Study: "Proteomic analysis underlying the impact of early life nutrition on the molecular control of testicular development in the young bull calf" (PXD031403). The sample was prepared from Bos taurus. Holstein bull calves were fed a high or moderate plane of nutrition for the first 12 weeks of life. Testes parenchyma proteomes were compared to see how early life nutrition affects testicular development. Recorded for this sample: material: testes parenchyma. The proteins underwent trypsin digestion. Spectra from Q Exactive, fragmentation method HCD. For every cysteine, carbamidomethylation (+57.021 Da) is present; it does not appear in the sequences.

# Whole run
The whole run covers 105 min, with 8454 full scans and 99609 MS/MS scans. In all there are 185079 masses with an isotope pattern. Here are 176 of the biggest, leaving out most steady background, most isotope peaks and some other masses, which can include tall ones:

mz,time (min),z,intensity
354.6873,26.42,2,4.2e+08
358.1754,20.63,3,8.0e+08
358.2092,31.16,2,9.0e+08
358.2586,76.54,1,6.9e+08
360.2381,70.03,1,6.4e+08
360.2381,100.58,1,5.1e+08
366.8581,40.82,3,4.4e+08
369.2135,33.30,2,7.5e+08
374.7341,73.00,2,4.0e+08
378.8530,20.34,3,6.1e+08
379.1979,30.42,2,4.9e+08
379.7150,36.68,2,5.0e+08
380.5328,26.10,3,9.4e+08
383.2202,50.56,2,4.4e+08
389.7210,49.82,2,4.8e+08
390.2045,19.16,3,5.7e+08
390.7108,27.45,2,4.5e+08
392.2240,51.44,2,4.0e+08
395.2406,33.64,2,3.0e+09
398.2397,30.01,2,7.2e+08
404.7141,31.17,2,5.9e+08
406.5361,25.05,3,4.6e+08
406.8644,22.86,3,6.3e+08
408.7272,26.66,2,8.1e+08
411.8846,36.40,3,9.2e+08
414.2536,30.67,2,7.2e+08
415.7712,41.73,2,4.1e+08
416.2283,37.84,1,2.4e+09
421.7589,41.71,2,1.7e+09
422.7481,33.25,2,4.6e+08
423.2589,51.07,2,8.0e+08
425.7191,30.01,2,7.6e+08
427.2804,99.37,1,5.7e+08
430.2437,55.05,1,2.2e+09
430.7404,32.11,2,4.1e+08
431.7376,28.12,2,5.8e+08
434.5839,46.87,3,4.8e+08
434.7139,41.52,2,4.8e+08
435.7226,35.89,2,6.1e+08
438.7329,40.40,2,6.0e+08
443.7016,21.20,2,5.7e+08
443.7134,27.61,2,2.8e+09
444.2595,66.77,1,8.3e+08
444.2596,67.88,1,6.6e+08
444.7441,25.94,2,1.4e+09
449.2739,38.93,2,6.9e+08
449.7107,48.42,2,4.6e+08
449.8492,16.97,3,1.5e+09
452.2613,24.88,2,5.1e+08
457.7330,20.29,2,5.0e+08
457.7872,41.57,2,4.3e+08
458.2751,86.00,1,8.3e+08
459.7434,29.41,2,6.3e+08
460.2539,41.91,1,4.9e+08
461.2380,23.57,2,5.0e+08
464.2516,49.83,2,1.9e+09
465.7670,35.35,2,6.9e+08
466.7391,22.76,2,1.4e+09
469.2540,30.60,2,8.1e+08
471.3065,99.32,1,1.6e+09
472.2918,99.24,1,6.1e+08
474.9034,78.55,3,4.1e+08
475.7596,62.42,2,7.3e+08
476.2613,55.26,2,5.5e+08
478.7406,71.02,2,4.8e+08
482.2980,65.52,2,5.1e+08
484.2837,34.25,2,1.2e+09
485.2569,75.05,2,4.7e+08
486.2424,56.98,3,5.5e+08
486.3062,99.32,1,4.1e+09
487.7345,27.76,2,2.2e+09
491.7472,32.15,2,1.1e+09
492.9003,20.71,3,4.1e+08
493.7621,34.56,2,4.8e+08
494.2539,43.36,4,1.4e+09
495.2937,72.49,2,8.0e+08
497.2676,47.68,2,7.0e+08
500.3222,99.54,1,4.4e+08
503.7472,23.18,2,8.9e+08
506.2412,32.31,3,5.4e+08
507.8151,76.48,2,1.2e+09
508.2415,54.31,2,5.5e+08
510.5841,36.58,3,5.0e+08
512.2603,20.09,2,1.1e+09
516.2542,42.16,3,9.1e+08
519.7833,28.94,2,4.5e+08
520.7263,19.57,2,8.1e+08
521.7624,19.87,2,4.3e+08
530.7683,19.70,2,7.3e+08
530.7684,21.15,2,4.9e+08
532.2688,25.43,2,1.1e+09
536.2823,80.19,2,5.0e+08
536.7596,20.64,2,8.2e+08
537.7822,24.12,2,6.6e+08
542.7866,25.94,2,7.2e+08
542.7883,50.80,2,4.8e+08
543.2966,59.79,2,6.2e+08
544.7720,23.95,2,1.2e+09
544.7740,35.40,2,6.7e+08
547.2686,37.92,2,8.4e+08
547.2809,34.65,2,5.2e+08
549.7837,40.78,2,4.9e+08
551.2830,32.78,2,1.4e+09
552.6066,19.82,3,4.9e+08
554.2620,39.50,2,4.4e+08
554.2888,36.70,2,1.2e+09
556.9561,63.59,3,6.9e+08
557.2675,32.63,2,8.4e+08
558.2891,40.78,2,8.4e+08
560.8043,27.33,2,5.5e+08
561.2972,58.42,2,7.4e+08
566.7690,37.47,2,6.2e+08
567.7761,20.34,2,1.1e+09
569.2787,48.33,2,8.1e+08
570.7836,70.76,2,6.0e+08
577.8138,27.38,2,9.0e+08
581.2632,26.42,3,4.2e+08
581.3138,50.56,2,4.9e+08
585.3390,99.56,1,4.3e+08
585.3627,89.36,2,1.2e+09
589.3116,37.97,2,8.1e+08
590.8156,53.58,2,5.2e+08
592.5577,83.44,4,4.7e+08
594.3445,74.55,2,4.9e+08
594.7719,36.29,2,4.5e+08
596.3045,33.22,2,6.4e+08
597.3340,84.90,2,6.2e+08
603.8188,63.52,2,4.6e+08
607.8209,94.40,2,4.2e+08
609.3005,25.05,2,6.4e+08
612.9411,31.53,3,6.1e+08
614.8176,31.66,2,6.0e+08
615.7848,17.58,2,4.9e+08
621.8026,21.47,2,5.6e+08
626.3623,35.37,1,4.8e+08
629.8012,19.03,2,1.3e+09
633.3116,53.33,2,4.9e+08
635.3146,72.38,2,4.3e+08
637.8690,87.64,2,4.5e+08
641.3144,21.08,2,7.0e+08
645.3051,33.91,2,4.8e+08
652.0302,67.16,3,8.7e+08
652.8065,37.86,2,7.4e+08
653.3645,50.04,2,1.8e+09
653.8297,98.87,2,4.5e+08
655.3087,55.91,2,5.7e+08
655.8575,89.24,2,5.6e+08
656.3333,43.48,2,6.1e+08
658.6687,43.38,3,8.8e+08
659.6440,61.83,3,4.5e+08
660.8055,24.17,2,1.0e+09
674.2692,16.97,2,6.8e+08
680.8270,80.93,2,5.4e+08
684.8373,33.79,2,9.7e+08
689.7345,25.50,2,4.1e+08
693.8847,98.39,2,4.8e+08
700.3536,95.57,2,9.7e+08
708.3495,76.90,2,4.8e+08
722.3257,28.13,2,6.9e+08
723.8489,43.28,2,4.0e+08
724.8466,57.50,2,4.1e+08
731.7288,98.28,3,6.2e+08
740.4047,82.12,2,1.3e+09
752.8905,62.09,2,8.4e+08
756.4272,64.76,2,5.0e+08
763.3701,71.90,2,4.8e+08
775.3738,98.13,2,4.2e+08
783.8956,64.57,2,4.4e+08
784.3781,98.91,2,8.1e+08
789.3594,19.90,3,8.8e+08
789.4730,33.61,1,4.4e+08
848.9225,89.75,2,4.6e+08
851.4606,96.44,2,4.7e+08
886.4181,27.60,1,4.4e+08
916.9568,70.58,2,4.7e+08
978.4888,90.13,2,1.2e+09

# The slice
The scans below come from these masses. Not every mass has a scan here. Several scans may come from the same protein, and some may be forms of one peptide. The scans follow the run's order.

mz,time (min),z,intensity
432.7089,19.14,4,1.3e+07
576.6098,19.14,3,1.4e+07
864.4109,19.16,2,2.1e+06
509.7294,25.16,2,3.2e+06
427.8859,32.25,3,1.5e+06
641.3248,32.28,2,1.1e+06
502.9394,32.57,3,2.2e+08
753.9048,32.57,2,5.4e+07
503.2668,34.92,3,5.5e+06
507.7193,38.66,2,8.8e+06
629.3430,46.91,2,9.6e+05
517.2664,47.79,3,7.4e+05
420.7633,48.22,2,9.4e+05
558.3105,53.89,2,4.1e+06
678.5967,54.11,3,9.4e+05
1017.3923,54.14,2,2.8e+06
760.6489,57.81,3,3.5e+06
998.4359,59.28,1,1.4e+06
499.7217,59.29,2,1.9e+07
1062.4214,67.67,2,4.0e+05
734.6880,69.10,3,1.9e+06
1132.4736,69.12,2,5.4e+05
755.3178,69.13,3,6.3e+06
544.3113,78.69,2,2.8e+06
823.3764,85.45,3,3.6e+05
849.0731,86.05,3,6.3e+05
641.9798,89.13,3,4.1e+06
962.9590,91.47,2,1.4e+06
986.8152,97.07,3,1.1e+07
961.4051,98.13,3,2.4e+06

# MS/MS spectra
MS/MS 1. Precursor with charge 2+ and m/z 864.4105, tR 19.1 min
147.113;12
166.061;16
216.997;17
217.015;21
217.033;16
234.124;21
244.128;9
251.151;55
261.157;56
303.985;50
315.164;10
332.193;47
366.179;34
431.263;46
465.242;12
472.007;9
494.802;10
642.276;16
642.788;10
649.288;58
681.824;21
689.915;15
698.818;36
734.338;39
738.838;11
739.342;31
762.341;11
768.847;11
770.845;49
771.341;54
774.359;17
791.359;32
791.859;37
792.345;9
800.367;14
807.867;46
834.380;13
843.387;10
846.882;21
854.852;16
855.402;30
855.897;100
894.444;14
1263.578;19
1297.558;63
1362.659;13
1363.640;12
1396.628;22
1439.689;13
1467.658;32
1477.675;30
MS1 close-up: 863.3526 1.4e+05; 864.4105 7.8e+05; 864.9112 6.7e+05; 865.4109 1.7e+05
Sequences that fit:
1) IHDVTGRDCQDVANK (99%)
Source protein: Fibrinogen gamma-B chain (FGG, P12799)
Annotated peaks: {"y1": 147.113, "y2-NH3": 244.128, "b2": 251.151, "y2": 261.157, "y3-NH3": 315.164, "y3": 332.193, "b3": 366.179, "y4": 431.263, "b4": 465.242, "b11²⁺": 649.288, "y12²⁺": 681.824, "b12²⁺": 698.818, "b13²⁺": 734.338, "y13²⁺": 739.342, "b14²⁺": 791.359, "b14²⁺ M+1": 791.859, "y14²⁺": 807.867, "y7": 834.380, "parent-H2O²⁺": 855.402, "parent-NH3²⁺": 855.897, "b8": 894.444, "y11": 1263.578, "b11": 1297.558, "y12": 1362.659, "b12": 1396.628, "b13": 1467.658, "y13": 1477.675}

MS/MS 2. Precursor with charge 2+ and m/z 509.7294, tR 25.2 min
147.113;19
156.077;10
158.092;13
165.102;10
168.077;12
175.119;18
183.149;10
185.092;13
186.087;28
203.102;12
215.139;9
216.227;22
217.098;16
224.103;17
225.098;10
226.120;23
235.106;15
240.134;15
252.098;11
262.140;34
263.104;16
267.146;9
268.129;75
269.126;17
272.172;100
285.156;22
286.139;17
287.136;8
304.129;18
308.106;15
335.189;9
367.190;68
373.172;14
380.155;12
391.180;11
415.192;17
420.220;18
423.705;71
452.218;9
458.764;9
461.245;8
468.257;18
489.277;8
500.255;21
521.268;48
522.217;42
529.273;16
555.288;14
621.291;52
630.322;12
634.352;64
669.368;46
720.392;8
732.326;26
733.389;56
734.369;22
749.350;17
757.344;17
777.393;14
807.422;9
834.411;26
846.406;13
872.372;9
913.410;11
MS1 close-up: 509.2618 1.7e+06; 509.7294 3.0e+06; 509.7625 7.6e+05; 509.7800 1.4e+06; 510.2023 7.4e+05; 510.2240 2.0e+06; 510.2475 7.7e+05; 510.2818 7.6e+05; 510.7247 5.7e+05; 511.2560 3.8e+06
Sequences that fit:
1) DGPQVMEDK (99%)
Source protein: Proline-rich protein 3 (PRR3, A0AAA9SBX5)
Annotated peaks: {"y1": 147.113, "b3-H2O": 252.098, "y2": 262.140, "y3-H2O": 373.172, "b4-H2O": 380.155, "y3": 391.180, "y7-NH3²⁺": 415.192, "y7²⁺": 423.705, "y8²⁺": 452.218, "y4": 522.217, "y5": 621.291, "y6-NH3": 732.326, "y6": 749.350, "y7": 846.406}
Probable co-eluting peptide: NAGFTPQER (2+), giving y1 175.119, b2 186.087, y4 529.273, y5 630.322, y6 777.393, y7 834.411

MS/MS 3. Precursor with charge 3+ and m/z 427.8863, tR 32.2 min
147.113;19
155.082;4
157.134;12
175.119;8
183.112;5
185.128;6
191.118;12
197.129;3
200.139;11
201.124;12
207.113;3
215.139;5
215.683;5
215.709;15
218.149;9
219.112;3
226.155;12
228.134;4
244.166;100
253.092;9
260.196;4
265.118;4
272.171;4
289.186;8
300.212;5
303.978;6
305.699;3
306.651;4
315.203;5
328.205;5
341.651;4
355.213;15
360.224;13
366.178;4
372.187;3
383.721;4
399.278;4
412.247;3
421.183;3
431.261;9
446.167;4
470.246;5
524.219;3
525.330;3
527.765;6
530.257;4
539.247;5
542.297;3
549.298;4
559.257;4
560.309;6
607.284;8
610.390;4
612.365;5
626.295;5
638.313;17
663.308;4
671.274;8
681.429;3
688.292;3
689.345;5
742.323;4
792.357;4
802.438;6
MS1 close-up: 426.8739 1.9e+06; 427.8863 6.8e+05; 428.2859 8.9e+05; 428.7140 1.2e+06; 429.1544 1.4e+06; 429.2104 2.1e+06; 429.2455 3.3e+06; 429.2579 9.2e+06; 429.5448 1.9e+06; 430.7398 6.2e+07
Sequences that fit:
1) NLDHIEEAAAAK (99%)
Source protein: PDZ domain-containing protein 8 (PDZD8, E1BPC2)
Annotated peaks: {"y1": 147.113, "a2": 200.139, "y2-NH3": 201.124, "y2": 218.149, "b2": 228.134, "y3": 289.186, "y4": 360.224, "int(LDH)": 366.178, "y5": 431.261, "y9²⁺": 470.246, "y10²⁺": 527.765, "y6-H2O": 542.297, "b11-H2O²⁺": 559.257, "y6": 560.309, "y7": 689.345, "y8": 802.438}

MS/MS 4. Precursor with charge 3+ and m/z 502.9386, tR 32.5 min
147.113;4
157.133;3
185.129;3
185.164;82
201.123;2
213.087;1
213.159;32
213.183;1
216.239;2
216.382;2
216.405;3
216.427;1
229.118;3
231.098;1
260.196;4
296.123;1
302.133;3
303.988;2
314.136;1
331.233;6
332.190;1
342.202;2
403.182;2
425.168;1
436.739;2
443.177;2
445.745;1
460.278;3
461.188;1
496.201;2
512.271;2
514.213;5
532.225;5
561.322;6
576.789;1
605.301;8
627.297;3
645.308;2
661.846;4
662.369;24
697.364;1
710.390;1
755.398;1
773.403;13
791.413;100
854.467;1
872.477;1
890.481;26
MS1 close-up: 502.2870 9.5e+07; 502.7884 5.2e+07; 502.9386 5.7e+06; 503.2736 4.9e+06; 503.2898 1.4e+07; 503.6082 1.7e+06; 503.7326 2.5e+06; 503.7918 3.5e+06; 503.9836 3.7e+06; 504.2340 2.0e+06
Sequences that fit:
1) LAIGEGQQHQLGGAK (90%)
Source protein: Fibrinogen gamma-B chain (FGG, P12799)
Annotated peaks: {"y1": 147.113, "a2": 157.133, "b2": 185.129, "y2-NH3": 201.123, "y4": 332.190, "y10²⁺": 512.271, "y11²⁺": 576.789, "y12²⁺": 605.301, "y13²⁺": 661.846, "y14²⁺": 697.364, "y7": 710.390}
Probable co-eluting peptide: IVETTEALK (2+), giving b2 213.159, y2 260.196, y3 331.233, b3 342.202, y4 460.278, y5 561.322, y6 662.369, y7 791.413, y8 890.481

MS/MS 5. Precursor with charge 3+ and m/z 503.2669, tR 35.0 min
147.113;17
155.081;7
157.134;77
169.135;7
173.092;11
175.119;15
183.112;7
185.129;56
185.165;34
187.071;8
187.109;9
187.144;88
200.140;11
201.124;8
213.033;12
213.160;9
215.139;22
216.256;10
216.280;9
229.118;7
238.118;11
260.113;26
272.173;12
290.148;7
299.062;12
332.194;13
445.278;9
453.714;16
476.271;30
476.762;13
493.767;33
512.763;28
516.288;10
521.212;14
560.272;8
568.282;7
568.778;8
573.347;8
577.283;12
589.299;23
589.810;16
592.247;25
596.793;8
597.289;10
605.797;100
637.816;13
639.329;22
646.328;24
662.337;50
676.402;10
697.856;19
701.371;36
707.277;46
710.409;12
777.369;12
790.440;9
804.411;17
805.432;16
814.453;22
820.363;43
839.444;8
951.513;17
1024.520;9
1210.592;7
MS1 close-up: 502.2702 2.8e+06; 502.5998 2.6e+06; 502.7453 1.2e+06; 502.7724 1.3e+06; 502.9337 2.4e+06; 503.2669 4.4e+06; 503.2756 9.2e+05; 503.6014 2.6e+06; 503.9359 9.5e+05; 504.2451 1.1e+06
Relative to scan 4, the neutral mass is about 0.98 Da heavier. The peaks in common include that scan's b2, y1 and y4. Moved by the same mass, divided by the ion's charge: that scan's y10²⁺ to 512.763, y11²⁺ to 577.283, y12²⁺ to 605.797, y13²⁺ to 662.337, y14²⁺ to 697.856.
Sequences that fit:
1) LAIGEGQQ[Deamidated]HQLGGAK (85%)
2) LAIGEGQ[Deamidated]QHQLGGAK (10%)
Source protein: Fibrinogen gamma-B chain (FGG, P12799)
Annotated peaks, taking the likeliest candidate: {"y1": 147.113, "a2": 157.134, "b2": 185.129, "y2-H2O": 200.140, "y2-NH3": 201.124, "y4": 332.194, "y5": 445.278, "y10²⁺": 512.763, "y11-H2O²⁺": 568.282, "y11²⁺": 577.283, "y12-H2O²⁺": 596.793, "y12²⁺": 605.797, "y13²⁺": 662.337, "y14²⁺": 697.856, "y8": 839.444, "y10": 1024.520, "y12": 1210.592}

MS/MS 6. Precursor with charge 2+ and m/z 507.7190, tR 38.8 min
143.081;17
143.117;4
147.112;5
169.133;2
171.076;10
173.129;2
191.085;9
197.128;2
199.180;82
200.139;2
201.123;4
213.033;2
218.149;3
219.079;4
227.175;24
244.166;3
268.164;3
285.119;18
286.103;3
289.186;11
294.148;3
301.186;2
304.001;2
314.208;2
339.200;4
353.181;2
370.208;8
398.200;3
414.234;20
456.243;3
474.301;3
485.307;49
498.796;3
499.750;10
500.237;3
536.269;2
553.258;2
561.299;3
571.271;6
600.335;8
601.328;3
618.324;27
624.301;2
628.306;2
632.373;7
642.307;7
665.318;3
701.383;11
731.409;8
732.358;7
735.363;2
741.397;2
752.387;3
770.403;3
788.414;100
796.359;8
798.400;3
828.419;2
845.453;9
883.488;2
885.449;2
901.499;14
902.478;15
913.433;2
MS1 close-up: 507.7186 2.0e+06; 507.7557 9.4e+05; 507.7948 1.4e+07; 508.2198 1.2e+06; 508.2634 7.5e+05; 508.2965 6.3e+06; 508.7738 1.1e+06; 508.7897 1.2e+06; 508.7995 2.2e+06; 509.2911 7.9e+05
Sequences that fit:
1) SMMEEIM[Oxidation]K (90%)
Source protein: Fibrinogen gamma-B chain (FGG, P12799)
Annotated peaks: {"y1": 147.112, "a2": 191.085, "b2": 219.079, "y2": 294.148, "y4": 536.269, "y5": 665.318, "y6-CH4SO": 732.358, "y6": 796.359}
Probable co-eluting peptide: LLSTDPVAAK (2+), giving y2 218.149, b2 227.175, y3 289.186, b3 314.208, y5 485.307, y6 600.335, y7 701.383, y8 788.414, y9 901.499

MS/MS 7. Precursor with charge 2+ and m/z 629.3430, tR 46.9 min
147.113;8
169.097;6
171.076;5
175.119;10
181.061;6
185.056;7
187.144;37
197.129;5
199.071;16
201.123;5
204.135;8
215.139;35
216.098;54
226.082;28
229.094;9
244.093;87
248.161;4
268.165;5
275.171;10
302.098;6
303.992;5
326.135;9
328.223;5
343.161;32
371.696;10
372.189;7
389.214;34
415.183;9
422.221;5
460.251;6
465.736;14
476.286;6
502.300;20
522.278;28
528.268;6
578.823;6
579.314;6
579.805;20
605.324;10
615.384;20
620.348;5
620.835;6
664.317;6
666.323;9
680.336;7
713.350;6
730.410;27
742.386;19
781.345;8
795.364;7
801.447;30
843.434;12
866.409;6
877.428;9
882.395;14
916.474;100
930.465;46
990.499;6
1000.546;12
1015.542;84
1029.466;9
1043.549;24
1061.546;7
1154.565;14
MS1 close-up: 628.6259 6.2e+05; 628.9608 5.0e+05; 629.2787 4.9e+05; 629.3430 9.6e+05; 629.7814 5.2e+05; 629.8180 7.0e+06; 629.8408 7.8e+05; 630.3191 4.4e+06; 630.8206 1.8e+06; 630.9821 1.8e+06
Sequences that fit:
1) TLISTHESTIR (99%)
Source protein: Fibrinogen gamma-B chain (FGG, P12799)
Annotated peaks: {"y1": 175.119, "a2": 187.144, "b2-H2O": 197.129, "b2": 215.139, "b3": 328.223, "y6²⁺": 371.696, "y7²⁺": 422.221, "y8²⁺": 465.736, "y4": 476.286, "y9²⁺": 522.278, "y10²⁺": 578.823, "y5": 605.324, "parent-NH3²⁺": 620.835, "y6": 742.386, "y7": 843.434, "y8": 930.465, "y9": 1043.549}

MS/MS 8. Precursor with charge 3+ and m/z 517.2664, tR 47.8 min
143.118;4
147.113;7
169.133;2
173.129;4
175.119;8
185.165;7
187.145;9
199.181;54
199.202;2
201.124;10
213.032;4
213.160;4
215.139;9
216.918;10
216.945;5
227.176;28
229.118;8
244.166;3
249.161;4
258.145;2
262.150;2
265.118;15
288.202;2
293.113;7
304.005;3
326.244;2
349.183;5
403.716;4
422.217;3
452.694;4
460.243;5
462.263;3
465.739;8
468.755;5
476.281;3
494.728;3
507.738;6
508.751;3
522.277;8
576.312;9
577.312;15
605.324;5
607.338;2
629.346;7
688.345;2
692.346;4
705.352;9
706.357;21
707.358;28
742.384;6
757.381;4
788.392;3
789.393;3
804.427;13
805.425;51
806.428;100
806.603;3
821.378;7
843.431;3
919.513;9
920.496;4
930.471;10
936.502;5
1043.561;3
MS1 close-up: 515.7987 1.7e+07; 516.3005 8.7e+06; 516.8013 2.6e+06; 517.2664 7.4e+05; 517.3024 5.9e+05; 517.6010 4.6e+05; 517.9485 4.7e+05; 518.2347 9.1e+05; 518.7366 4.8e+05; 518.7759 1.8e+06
Compared with scan 7, this peptide measures about 292.11 Da heavier. Recurring here: scan 7's y4, y5, y6, y7, y7²⁺, y8, y8²⁺ and y9²⁺.
Sequences that fit:
1) YETLISTHESTIR (99%)
Source protein: Fibrinogen gamma-B chain (FGG, P12799)
Annotated peaks: {"y1": 175.119, "a2": 265.118, "y2": 288.202, "b2": 293.113, "y7²⁺": 422.217, "y8²⁺": 465.739, "y4": 476.281, "y9²⁺": 522.277, "y5": 605.324, "y11²⁺": 629.346, "b12²⁺": 688.345, "b6": 707.358, "y6": 742.384, "y7": 843.431, "y8": 930.471}

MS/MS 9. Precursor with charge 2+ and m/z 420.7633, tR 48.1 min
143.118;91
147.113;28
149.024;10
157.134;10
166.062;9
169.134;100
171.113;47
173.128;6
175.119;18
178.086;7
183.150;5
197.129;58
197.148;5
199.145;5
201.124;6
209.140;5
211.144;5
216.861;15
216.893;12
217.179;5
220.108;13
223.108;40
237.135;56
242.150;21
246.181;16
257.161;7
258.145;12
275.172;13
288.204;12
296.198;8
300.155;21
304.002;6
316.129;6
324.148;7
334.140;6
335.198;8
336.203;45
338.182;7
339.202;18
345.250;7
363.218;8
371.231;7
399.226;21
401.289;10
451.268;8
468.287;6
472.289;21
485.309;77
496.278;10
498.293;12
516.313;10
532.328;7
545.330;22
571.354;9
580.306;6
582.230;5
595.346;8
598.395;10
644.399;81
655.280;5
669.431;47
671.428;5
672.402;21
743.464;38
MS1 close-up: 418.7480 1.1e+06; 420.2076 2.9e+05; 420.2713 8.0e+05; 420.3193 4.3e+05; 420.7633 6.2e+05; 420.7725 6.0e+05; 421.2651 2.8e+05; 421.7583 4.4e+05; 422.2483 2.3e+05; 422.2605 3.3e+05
Sequences that fit:
1) PVVAEVVK (98%)
Source protein: H/ACA ribonucleoprotein complex subunit DKC1 (DKC1, A7YWH5)
Annotated peaks: {"y1": 147.113, "a2": 169.134, "b2": 197.129, "y2": 246.181, "b3": 296.198, "int(VAE)": 300.155, "y3": 345.250, "int(VVAE)": 399.226, "b5": 496.278, "y5": 545.330, "b6": 595.346, "y6": 644.399, "y7": 743.464}

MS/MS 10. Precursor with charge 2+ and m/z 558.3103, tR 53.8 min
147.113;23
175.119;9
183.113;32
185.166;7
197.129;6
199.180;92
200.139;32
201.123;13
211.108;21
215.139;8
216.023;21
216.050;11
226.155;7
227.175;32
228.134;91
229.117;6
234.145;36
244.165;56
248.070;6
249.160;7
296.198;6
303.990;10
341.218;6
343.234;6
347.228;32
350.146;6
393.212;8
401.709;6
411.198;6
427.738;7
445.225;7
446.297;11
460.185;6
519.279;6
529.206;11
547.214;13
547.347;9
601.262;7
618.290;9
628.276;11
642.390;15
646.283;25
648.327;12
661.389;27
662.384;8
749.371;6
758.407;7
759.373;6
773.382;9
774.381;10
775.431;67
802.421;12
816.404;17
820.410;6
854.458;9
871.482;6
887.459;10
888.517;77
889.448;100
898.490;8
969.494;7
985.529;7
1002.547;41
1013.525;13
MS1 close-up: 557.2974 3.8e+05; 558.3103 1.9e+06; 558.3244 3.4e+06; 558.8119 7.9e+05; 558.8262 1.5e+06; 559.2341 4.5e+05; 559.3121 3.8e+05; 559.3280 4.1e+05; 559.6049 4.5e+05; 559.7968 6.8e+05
Sequences that fit:
1) ILSCGELVPK (99%)
Source protein: peptidylprolyl isomerase (PPIG, A8E658)
Annotated peaks: {"y1": 147.113, "a2": 199.180, "y2-H2O": 226.155, "b2": 227.175, "y2": 244.165, "b3-H2O": 296.198, "y3": 343.234, "y7²⁺": 401.709, "y8²⁺": 445.225, "int(CGEL)": 460.185, "y6": 642.390, "b7": 773.382, "y7": 802.421, "b8-H2O": 854.458, "y8": 889.448, "b9": 969.494, "y9": 1002.547}

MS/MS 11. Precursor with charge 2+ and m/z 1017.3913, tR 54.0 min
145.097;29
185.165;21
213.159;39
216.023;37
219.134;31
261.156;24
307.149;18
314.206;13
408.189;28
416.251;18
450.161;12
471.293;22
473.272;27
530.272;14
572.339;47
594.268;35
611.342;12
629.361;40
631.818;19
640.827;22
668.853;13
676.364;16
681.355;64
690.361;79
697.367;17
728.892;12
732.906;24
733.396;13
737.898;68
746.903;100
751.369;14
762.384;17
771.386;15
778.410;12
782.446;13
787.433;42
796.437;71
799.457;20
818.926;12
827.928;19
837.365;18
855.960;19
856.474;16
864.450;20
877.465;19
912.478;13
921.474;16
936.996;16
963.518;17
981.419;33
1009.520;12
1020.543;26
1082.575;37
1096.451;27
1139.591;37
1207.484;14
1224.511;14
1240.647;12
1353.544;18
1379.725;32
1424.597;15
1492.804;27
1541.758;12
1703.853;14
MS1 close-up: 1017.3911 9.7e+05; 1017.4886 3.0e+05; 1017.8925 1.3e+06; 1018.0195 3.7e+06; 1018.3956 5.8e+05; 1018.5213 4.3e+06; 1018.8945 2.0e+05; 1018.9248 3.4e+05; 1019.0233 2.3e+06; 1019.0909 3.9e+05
Sequences that fit:
1) YDGNCAEQDGSGWWM[Oxidation]NK (90%)
Source protein: a variant or close relative of Fibrinogen gamma-B chain (FGG, P12799)
Annotated peaks: {"y2": 261.156, "y3": 408.189, "b4": 450.161, "y4-CH4SO": 530.272, "y4": 594.268, "y6": 837.365, "y8": 981.419, "y9": 1096.451, "y10-NH3": 1207.484, "y10": 1224.511, "y11": 1353.544, "y12": 1424.597}

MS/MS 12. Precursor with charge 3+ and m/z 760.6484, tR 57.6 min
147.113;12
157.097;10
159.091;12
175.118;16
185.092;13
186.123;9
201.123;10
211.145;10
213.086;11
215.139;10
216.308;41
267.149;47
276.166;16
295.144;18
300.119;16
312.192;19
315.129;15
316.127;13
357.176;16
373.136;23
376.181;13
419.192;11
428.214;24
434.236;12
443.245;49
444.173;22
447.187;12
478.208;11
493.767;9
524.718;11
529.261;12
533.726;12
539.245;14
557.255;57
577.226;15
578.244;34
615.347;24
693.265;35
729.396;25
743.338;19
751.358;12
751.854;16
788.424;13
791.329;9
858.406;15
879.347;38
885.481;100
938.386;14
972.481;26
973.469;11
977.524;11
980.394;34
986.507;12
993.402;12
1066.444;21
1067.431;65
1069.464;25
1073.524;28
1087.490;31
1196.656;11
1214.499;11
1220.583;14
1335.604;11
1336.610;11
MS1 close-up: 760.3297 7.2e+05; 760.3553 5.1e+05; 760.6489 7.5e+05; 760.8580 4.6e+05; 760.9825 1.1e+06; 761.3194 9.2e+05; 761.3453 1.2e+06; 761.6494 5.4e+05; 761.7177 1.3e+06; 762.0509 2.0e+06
Sequences that fit:
1) FFTSHNGM[Oxidation]QFSTWDSDNDK (99%)
Source protein: Fibrinogen gamma-B chain (FGG, P12799)
Annotated peaks: {"y1": 147.113, "imm W": 159.091, "a2": 267.149, "b2": 295.144, "y3": 376.181, "b9-H2O²⁺": 524.718, "b9²⁺": 533.726, "y5": 578.244, "y6": 693.265, "y7": 879.347, "b8": 938.386, "y8": 980.394, "y17²⁺": 993.402, "b9": 1066.444, "y9": 1067.431, "y10": 1214.499}
Probable co-eluting peptide: SPDFTNENPLETR (2+), giving y1 175.118, b2 185.092, y2 276.166, b3 300.119, b4 447.187, y5 615.347, y8 972.481, y9 1073.524

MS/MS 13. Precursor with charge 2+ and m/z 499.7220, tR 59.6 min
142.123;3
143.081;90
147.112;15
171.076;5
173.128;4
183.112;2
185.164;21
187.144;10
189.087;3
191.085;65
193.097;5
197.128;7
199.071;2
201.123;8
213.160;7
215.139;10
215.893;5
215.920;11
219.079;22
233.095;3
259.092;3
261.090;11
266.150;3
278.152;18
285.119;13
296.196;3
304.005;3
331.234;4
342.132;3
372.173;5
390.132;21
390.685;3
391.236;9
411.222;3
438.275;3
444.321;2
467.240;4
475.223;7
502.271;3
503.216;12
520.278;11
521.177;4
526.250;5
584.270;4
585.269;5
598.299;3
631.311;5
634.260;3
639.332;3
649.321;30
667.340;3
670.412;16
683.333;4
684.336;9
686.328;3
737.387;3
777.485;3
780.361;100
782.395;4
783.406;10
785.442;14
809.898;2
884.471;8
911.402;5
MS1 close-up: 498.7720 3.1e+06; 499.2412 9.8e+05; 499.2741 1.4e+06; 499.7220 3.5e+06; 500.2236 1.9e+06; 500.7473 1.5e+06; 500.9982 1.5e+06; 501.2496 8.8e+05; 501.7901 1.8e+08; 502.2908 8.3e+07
Relative to scan 6, this peptide measures about 15.99 Da lighter. Shared peaks include that scan's b2 and y1. Shifted by that mass: scan 6's y2 to 278.152, y4 to 520.278, y5 to 649.321, y6 to 780.361.
Sequences that fit:
1) SMMEEIMK (99%)
Source protein: Fibrinogen gamma-B chain (FGG, P12799)
Annotated peaks: {"y1": 147.112, "a2": 191.085, "b2": 219.079, "int(ME-CO)": 233.095, "int(EE)": 259.092, "int(ME)": 261.090, "y2": 278.152, "int(EEI)": 372.173, "int(MEE)": 390.132, "y6²⁺": 390.685, "y3": 391.236, "y4-H2O": 502.271, "int(MEEI)": 503.216, "y4": 520.278, "y5-H2O": 631.311, "y5": 649.321, "y6": 780.361, "y7": 911.402}

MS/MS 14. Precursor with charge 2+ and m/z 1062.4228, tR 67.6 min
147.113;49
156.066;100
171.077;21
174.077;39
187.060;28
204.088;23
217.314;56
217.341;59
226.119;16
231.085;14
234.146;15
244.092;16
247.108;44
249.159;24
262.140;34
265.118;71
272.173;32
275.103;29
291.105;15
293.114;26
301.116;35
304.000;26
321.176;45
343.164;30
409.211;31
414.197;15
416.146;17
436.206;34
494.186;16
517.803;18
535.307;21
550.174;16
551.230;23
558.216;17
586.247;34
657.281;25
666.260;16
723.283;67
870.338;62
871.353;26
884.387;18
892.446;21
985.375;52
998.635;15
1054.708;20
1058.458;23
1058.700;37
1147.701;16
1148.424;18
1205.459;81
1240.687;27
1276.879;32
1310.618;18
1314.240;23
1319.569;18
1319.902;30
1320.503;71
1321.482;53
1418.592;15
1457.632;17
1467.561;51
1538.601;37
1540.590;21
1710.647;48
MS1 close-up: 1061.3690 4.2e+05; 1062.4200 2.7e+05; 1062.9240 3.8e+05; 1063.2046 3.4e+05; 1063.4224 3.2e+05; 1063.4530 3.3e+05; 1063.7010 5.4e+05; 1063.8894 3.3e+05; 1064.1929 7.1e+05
Sequences that fit:
1) IGGDAGDAFDGYDFGDDSSDK (99%)
Source protein: Fibrinogen gamma-B chain (FGG, P12799)
Annotated peaks: {"y1": 147.113, "int(GDA)": 244.092, "y2": 262.140, "int(GGDA)": 301.116, "b4": 343.164, "b5": 414.197, "y4": 436.206, "y5": 551.230, "b7": 586.247, "b8": 657.281, "y6": 666.260, "y7": 723.283, "y8": 870.338, "y9": 985.375, "y10": 1148.424, "y11": 1205.459, "y12": 1320.503, "y13": 1467.561, "y14": 1538.601, "y16": 1710.647}

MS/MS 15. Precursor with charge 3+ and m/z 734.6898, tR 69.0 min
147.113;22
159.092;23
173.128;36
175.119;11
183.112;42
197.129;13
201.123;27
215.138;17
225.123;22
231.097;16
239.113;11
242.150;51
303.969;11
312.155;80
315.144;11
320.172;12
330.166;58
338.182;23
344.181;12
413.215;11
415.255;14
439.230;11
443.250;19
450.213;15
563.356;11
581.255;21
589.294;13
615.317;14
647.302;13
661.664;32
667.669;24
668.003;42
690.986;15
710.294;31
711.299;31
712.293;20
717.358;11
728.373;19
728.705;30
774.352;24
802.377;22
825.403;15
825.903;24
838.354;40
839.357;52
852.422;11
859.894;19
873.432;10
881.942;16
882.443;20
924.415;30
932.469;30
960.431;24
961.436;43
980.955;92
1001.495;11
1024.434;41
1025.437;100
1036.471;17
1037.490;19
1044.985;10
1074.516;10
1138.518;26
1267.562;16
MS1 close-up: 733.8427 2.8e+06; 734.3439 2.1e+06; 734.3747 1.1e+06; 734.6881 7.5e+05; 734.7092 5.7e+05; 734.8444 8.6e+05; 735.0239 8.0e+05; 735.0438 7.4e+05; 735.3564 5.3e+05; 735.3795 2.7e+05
Sequences that fit:
1) IQLEDWNGRTSTADYASFK (90%)
Source protein: Fibrinogen gamma-B chain (FGG, P12799)
Annotated peaks: {"y1": 147.113, "imm W": 159.092, "b2-NH3": 225.123, "b2": 242.150, "y5": 615.317, "y14²⁺": 802.377, "y15²⁺": 859.894, "y16²⁺": 924.415, "y17²⁺": 980.955, "y18-NH3²⁺": 1036.471, "y18²⁺": 1044.985}
Probable co-eluting peptide: VTEIWQEMM[Oxidation]QR (2+), giving y1 175.119, b2 201.123, b3 330.166, b4 443.250, y3 450.213, y4 581.255, y5 710.294, y6 838.354, y7 1024.434

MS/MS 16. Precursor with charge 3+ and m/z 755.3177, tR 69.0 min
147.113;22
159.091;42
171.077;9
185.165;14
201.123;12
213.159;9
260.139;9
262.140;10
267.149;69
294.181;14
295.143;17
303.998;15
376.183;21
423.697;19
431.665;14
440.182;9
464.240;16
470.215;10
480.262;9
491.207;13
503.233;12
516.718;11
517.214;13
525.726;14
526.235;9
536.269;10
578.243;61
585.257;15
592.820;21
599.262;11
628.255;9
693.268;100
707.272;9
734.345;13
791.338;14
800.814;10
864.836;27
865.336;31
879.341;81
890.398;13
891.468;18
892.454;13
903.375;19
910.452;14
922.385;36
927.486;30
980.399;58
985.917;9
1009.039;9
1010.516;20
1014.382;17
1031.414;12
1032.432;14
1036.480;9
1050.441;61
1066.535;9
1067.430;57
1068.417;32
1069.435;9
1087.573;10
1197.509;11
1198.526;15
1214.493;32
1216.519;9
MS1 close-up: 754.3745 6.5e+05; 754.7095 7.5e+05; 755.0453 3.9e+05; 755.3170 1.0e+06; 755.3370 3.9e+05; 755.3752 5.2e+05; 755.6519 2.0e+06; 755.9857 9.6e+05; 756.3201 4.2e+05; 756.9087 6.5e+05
Against scan 12, the neutral mass is about 15.99 Da lighter. The peaks in common include scan 12's y1, y3, y5, y6, y7, y8, y9 and y10. Shifted by that mass, divided by the ion's charge: that scan's b8 to 922.385, b9 to 1050.441, b9²⁺ to 525.726.
Sequences that fit:
1) FFTSHNGMQFSTWDSDNDK (99%)
Source protein: Fibrinogen gamma-B chain (FGG, P12799)
Annotated peaks: {"y1": 147.113, "imm W": 159.091, "y2": 262.140, "a2": 267.149, "b2": 295.143, "y3": 376.183, "y7-NH3²⁺": 431.665, "y7²⁺": 440.182, "y4": 491.207, "b9-H2O²⁺": 516.718, "b9-NH3²⁺": 517.214, "b9²⁺": 525.726, "y5": 578.243, "b10²⁺": 599.262, "y6": 693.268, "b7": 791.338, "y7": 879.341, "b8": 922.385, "y8": 980.399, "b9-H2O": 1032.432, "b9": 1050.441, "y9": 1067.430, "b10": 1197.509, "y10": 1214.493}

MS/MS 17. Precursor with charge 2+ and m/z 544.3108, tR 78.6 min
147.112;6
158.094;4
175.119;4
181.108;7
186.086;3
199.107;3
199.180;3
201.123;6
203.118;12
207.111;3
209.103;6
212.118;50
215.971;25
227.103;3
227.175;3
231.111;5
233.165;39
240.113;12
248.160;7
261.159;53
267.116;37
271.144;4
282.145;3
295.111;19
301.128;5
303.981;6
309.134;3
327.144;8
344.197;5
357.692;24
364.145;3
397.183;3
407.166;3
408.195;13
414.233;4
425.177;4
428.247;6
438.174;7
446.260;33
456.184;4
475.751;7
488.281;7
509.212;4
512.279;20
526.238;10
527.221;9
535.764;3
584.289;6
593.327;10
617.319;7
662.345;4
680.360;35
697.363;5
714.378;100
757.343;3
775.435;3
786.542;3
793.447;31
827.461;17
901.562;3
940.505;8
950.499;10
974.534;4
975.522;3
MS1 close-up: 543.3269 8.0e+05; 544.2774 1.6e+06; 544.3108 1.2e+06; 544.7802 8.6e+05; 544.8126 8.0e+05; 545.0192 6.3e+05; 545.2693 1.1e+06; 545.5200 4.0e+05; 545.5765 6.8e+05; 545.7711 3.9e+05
Sequences that fit:
1) LFIPEELAR (99%)
Source protein: Membrane-associated progesterone receptor component 1 (CYB5D2, E1BLU0)
Annotated peaks: {"y1-NH3": 158.094, "y1": 175.119, "a2": 233.165, "b2": 261.159, "y6²⁺": 357.692, "y7²⁺": 414.233, "y4": 488.281, "y5": 617.319, "y6": 714.378, "y7": 827.461, "y8": 974.534}
Probable co-eluting peptide: M[Oxidation]FLSFPTTK (2+), giving y1 147.112, y2 248.160, b2 295.111, b3 408.195, y4 446.260, y5 593.327, y6 680.360, y7 793.447

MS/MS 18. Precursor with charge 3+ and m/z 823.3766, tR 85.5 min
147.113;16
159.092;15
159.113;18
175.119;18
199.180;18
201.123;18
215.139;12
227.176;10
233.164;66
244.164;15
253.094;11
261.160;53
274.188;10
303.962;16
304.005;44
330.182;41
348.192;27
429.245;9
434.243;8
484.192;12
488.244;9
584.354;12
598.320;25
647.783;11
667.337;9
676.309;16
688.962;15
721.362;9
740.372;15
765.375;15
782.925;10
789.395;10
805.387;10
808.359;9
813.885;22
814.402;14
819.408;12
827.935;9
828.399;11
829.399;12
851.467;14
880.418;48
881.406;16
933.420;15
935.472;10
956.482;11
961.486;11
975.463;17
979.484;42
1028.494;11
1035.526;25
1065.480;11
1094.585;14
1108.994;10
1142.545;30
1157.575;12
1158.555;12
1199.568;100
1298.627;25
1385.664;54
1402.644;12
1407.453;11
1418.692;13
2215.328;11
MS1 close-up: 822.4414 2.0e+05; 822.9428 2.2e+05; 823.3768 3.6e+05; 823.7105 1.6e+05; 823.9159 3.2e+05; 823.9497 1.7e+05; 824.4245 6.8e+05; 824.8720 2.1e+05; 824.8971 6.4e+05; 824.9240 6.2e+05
Sequences that fit:
1) DHMVTMHDVLDAQWLYDNHK (90%)
Source protein: H/ACA ribonucleoprotein complex subunit DKC1 (DKC1, A7YWH5)
Annotated peaks: {"y1": 147.113, "imm W": 159.092, "b2": 253.094, "b8²⁺": 484.192, "y7²⁺": 488.244, "b11²⁺": 647.783, "y5": 676.309, "y6": 789.395, "y7": 975.463, "y11-NH3": 1385.664}

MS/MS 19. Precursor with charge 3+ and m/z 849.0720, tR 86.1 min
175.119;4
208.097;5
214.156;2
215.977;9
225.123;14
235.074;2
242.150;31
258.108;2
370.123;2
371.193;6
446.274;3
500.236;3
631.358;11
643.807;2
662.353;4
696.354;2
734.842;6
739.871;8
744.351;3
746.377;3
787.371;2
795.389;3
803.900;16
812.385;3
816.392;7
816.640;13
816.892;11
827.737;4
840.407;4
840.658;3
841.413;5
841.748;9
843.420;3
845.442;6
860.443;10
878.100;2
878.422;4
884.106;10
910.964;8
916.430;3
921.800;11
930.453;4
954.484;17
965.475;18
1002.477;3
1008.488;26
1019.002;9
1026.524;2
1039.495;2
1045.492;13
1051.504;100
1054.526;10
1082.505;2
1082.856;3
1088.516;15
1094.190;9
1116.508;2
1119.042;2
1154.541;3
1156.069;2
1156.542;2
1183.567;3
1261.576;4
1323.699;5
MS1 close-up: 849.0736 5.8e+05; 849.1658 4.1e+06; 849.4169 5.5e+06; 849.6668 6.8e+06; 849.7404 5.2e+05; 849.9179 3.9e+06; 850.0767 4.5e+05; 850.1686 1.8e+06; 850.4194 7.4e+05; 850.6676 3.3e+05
Against scan 8, the neutral mass is about 995.42 Da heavier. Shared peaks include scan 8's y1, y7 and y8.
Sequences that fit:
1) SM[Oxidation]MEEIMKYETLISTHESTIR (55%)
2) none of these (45%)
Source protein: Fibrinogen gamma-B chain (FGG, P12799), if the peptide is right
Annotated peaks: {"y1": 175.119, "b2": 235.074, "parent-CH4SO³⁺": 827.737, "y7": 843.420, "y8": 930.453, "y9-NH3": 1026.524, "y19²⁺": 1156.069}

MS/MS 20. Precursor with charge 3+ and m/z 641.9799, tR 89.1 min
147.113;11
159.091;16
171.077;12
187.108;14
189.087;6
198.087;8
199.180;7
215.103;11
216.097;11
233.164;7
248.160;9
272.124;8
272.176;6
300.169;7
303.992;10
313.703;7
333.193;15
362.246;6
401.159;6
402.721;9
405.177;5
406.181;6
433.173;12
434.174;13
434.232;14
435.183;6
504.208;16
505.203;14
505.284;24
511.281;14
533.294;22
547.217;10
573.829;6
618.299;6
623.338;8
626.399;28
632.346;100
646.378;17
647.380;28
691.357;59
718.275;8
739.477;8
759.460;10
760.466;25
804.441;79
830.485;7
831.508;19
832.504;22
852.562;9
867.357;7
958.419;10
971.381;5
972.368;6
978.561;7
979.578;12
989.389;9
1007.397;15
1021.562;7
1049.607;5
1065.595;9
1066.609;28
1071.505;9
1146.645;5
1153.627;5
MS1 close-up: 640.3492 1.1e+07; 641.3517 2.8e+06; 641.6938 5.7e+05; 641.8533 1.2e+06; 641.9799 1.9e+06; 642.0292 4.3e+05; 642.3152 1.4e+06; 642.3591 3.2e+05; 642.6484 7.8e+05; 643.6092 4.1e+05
Sequences that fit:
1) TSTPNGYDNGIIWATWK (99%)
Source protein: Fibrinogen gamma-B chain (FGG, P12799)
Annotated peaks: {"y1": 147.113, "imm W": 159.091, "b2-H2O": 171.077, "b2": 189.087, "b3-H2O": 272.124, "y2": 333.193, "y6²⁺": 402.721, "y3": 434.232, "y4": 505.284, "int(PNGYD)": 547.217, "y5": 691.357, "y6": 804.441, "b10-H2O": 989.389, "b10": 1007.397}
Probable co-eluting peptide: DATSRPTDNILIPQLIR (3+), giving y5 626.399, y7 852.562, b9 958.419, b10 1071.505

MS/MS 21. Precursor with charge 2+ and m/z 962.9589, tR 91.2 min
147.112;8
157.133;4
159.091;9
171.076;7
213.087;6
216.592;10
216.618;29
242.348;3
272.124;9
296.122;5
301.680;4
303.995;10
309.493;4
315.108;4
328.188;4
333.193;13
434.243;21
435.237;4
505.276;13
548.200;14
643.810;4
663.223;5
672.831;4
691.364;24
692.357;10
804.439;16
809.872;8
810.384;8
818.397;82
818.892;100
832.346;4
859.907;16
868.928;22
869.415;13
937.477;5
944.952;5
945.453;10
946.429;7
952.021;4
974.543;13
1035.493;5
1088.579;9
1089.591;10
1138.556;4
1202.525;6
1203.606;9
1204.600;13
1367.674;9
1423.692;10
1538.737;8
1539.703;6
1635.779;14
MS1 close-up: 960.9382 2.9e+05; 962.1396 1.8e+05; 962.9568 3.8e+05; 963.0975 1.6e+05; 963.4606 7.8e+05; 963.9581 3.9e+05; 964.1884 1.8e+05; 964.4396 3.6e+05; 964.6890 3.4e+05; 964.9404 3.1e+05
Against scan 20, the neutral mass is about 0.99 Da heavier. The peaks in common include that scan's y1, y2, y3, y4, y5 and y6.
Sequences that fit:
1) TSTPNGYDN[Deamidated]GIIWATWK (85%)
2) TSTPN[Deamidated]GYDNGIIWATWK (10%)
Source protein: Fibrinogen gamma-B chain (FGG, P12799)
Annotated peaks, taking the likeliest candidate: {"y1": 147.112, "imm W": 159.091, "b2-H2O": 171.076, "b3-H2O": 272.124, "y2": 333.193, "y3": 434.243, "y4": 505.276, "y5": 691.364, "y6": 804.439, "y14-NH3²⁺": 809.872, "y14²⁺": 818.397, "y14²⁺ M+1": 818.892, "y15-H2O²⁺": 859.907, "y15²⁺": 868.928, "y8": 974.543, "y9": 1089.591, "y10": 1204.600, "y11": 1367.674, "y13": 1538.737, "y14": 1635.779}

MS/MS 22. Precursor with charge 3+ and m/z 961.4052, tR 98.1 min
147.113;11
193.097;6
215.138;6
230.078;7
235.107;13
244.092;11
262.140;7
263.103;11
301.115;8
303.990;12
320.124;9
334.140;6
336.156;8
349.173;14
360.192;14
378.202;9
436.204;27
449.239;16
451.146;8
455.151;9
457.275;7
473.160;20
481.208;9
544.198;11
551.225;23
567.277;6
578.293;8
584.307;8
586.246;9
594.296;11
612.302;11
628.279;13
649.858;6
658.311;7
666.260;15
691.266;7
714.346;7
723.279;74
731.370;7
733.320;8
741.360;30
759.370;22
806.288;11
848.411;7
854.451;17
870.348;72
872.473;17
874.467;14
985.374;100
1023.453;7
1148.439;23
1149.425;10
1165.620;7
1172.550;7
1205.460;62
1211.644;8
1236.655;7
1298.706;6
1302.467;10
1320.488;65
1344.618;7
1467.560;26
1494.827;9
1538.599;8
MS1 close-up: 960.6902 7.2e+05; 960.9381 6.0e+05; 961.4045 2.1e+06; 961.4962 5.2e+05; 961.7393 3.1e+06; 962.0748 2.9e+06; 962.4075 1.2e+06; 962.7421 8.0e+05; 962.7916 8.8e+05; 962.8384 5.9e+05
Relative to scan 14, the neutral mass is about 758.36 Da heavier. Recurring here: scan 14's y7, y8, y9, y10, y11, y12, y13 and y14. Shifted by that mass: that scan's b7 to 1344.618 (b13 here).
Sequences that fit:
1) LTYAYFIGGDAGDAFDGYDFGDDSSDK (99%)
Source protein: Fibrinogen gamma-B chain (FGG, P12799)
Annotated peaks: {"y1": 147.113, "b2": 215.138, "int(GGD)": 230.078, "int(YA)": 235.107, "int(GDA)": 244.092, "y2": 262.140, "int(FD)": 263.103, "int(GGDA)": 301.115, "int(FDG)": 320.124, "int(DAF)": 334.140, "int(TYA)": 336.156, "y3": 349.173, "b3-H2O": 360.192, "b3": 378.202, "y4": 436.204, "b4": 449.239, "int(DGYD)": 451.146, "y5": 551.225, "a5": 584.307, "b5-H2O": 594.296, "b5": 612.302, "y6": 666.260, "y7": 723.279, "b6-H2O": 741.360, "b6": 759.370, "b7-H2O": 854.451, "y8": 870.348, "y9": 985.374, "y10": 1148.439, "y11": 1205.460, "y12-H2O": 1302.467, "y12": 1320.488, "b13": 1344.618, "y13": 1467.560, "y14": 1538.599}

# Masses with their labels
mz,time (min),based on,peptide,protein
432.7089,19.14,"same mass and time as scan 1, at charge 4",IHDVTGRDCQDVANK,FGG
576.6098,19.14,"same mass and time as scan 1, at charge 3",IHDVTGRDCQDVANK,FGG
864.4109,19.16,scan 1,IHDVTGRDCQDVANK,FGG
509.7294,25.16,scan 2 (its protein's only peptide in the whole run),DGPQVMEDK,PRR3 (rests on one peptide)
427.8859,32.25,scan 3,NLDHIEEAAAAK,PDZD8
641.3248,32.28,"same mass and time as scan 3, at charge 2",NLDHIEEAAAAK,PDZD8
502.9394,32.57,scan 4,LAIGEGQQHQLGGAK,FGG
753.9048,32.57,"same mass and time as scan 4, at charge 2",LAIGEGQQHQLGGAK,FGG
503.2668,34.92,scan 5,LAIGEGQQ[Deamidated]HQLGGAK (site uncertain),FGG
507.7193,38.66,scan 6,SMMEEIM[Oxidation]K,FGG
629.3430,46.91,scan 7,TLISTHESTIR,FGG
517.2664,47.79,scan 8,YETLISTHESTIR,FGG
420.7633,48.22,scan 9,PVVAEVVK,DKC1
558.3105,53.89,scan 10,ILSCGELVPK,PPIG
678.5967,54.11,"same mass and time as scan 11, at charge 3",YDGNCAEQDGSGWWM[Oxidation]NK,a variant or close relative of FGG
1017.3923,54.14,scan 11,YDGNCAEQDGSGWWM[Oxidation]NK,a variant or close relative of FGG
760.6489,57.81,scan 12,FFTSHNGM[Oxidation]QFSTWDSDNDK,FGG
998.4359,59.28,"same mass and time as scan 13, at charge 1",SMMEEIMK,FGG
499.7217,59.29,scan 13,SMMEEIMK,FGG
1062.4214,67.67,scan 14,IGGDAGDAFDGYDFGDDSSDK,FGG
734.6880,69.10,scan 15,IQLEDWNGRTSTADYASFK,FGG
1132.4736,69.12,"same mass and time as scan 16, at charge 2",FFTSHNGMQFSTWDSDNDK,FGG
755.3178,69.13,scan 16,FFTSHNGMQFSTWDSDNDK,FGG
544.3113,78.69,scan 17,LFIPEELAR,CYB5D2
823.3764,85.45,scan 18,DHMVTMHDVLDAQWLYDNHK,DKC1
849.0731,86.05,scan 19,SM[Oxidation]MEEIMKYETLISTHESTIR (uncertain),"FGG, if the peptide is right"
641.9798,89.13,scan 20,TSTPNGYDNGIIWATWK,FGG
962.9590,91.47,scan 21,TSTPNGYDN[Deamidated]GIIWATWK (site uncertain),FGG
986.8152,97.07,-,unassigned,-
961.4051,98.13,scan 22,LTYAYFIGGDAGDAFDGYDFGDDSSDK,FGG

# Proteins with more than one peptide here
- Scans 1, 4, 5, 6, 7, 8, 11, 12, 13, 14, 15, 16, 20, 21 and 22: 11 peptides of Fibrinogen gamma-B chain (FGG, P12799) or of its close relatives. Scan 19 may belong here too.
- Scans 9 and 18: 2 peptides of H/ACA ribonucleoprotein complex subunit DKC1 (DKC1, A7YWH5). These scans cover residues 258-277 and 436-443 of its 506 residues.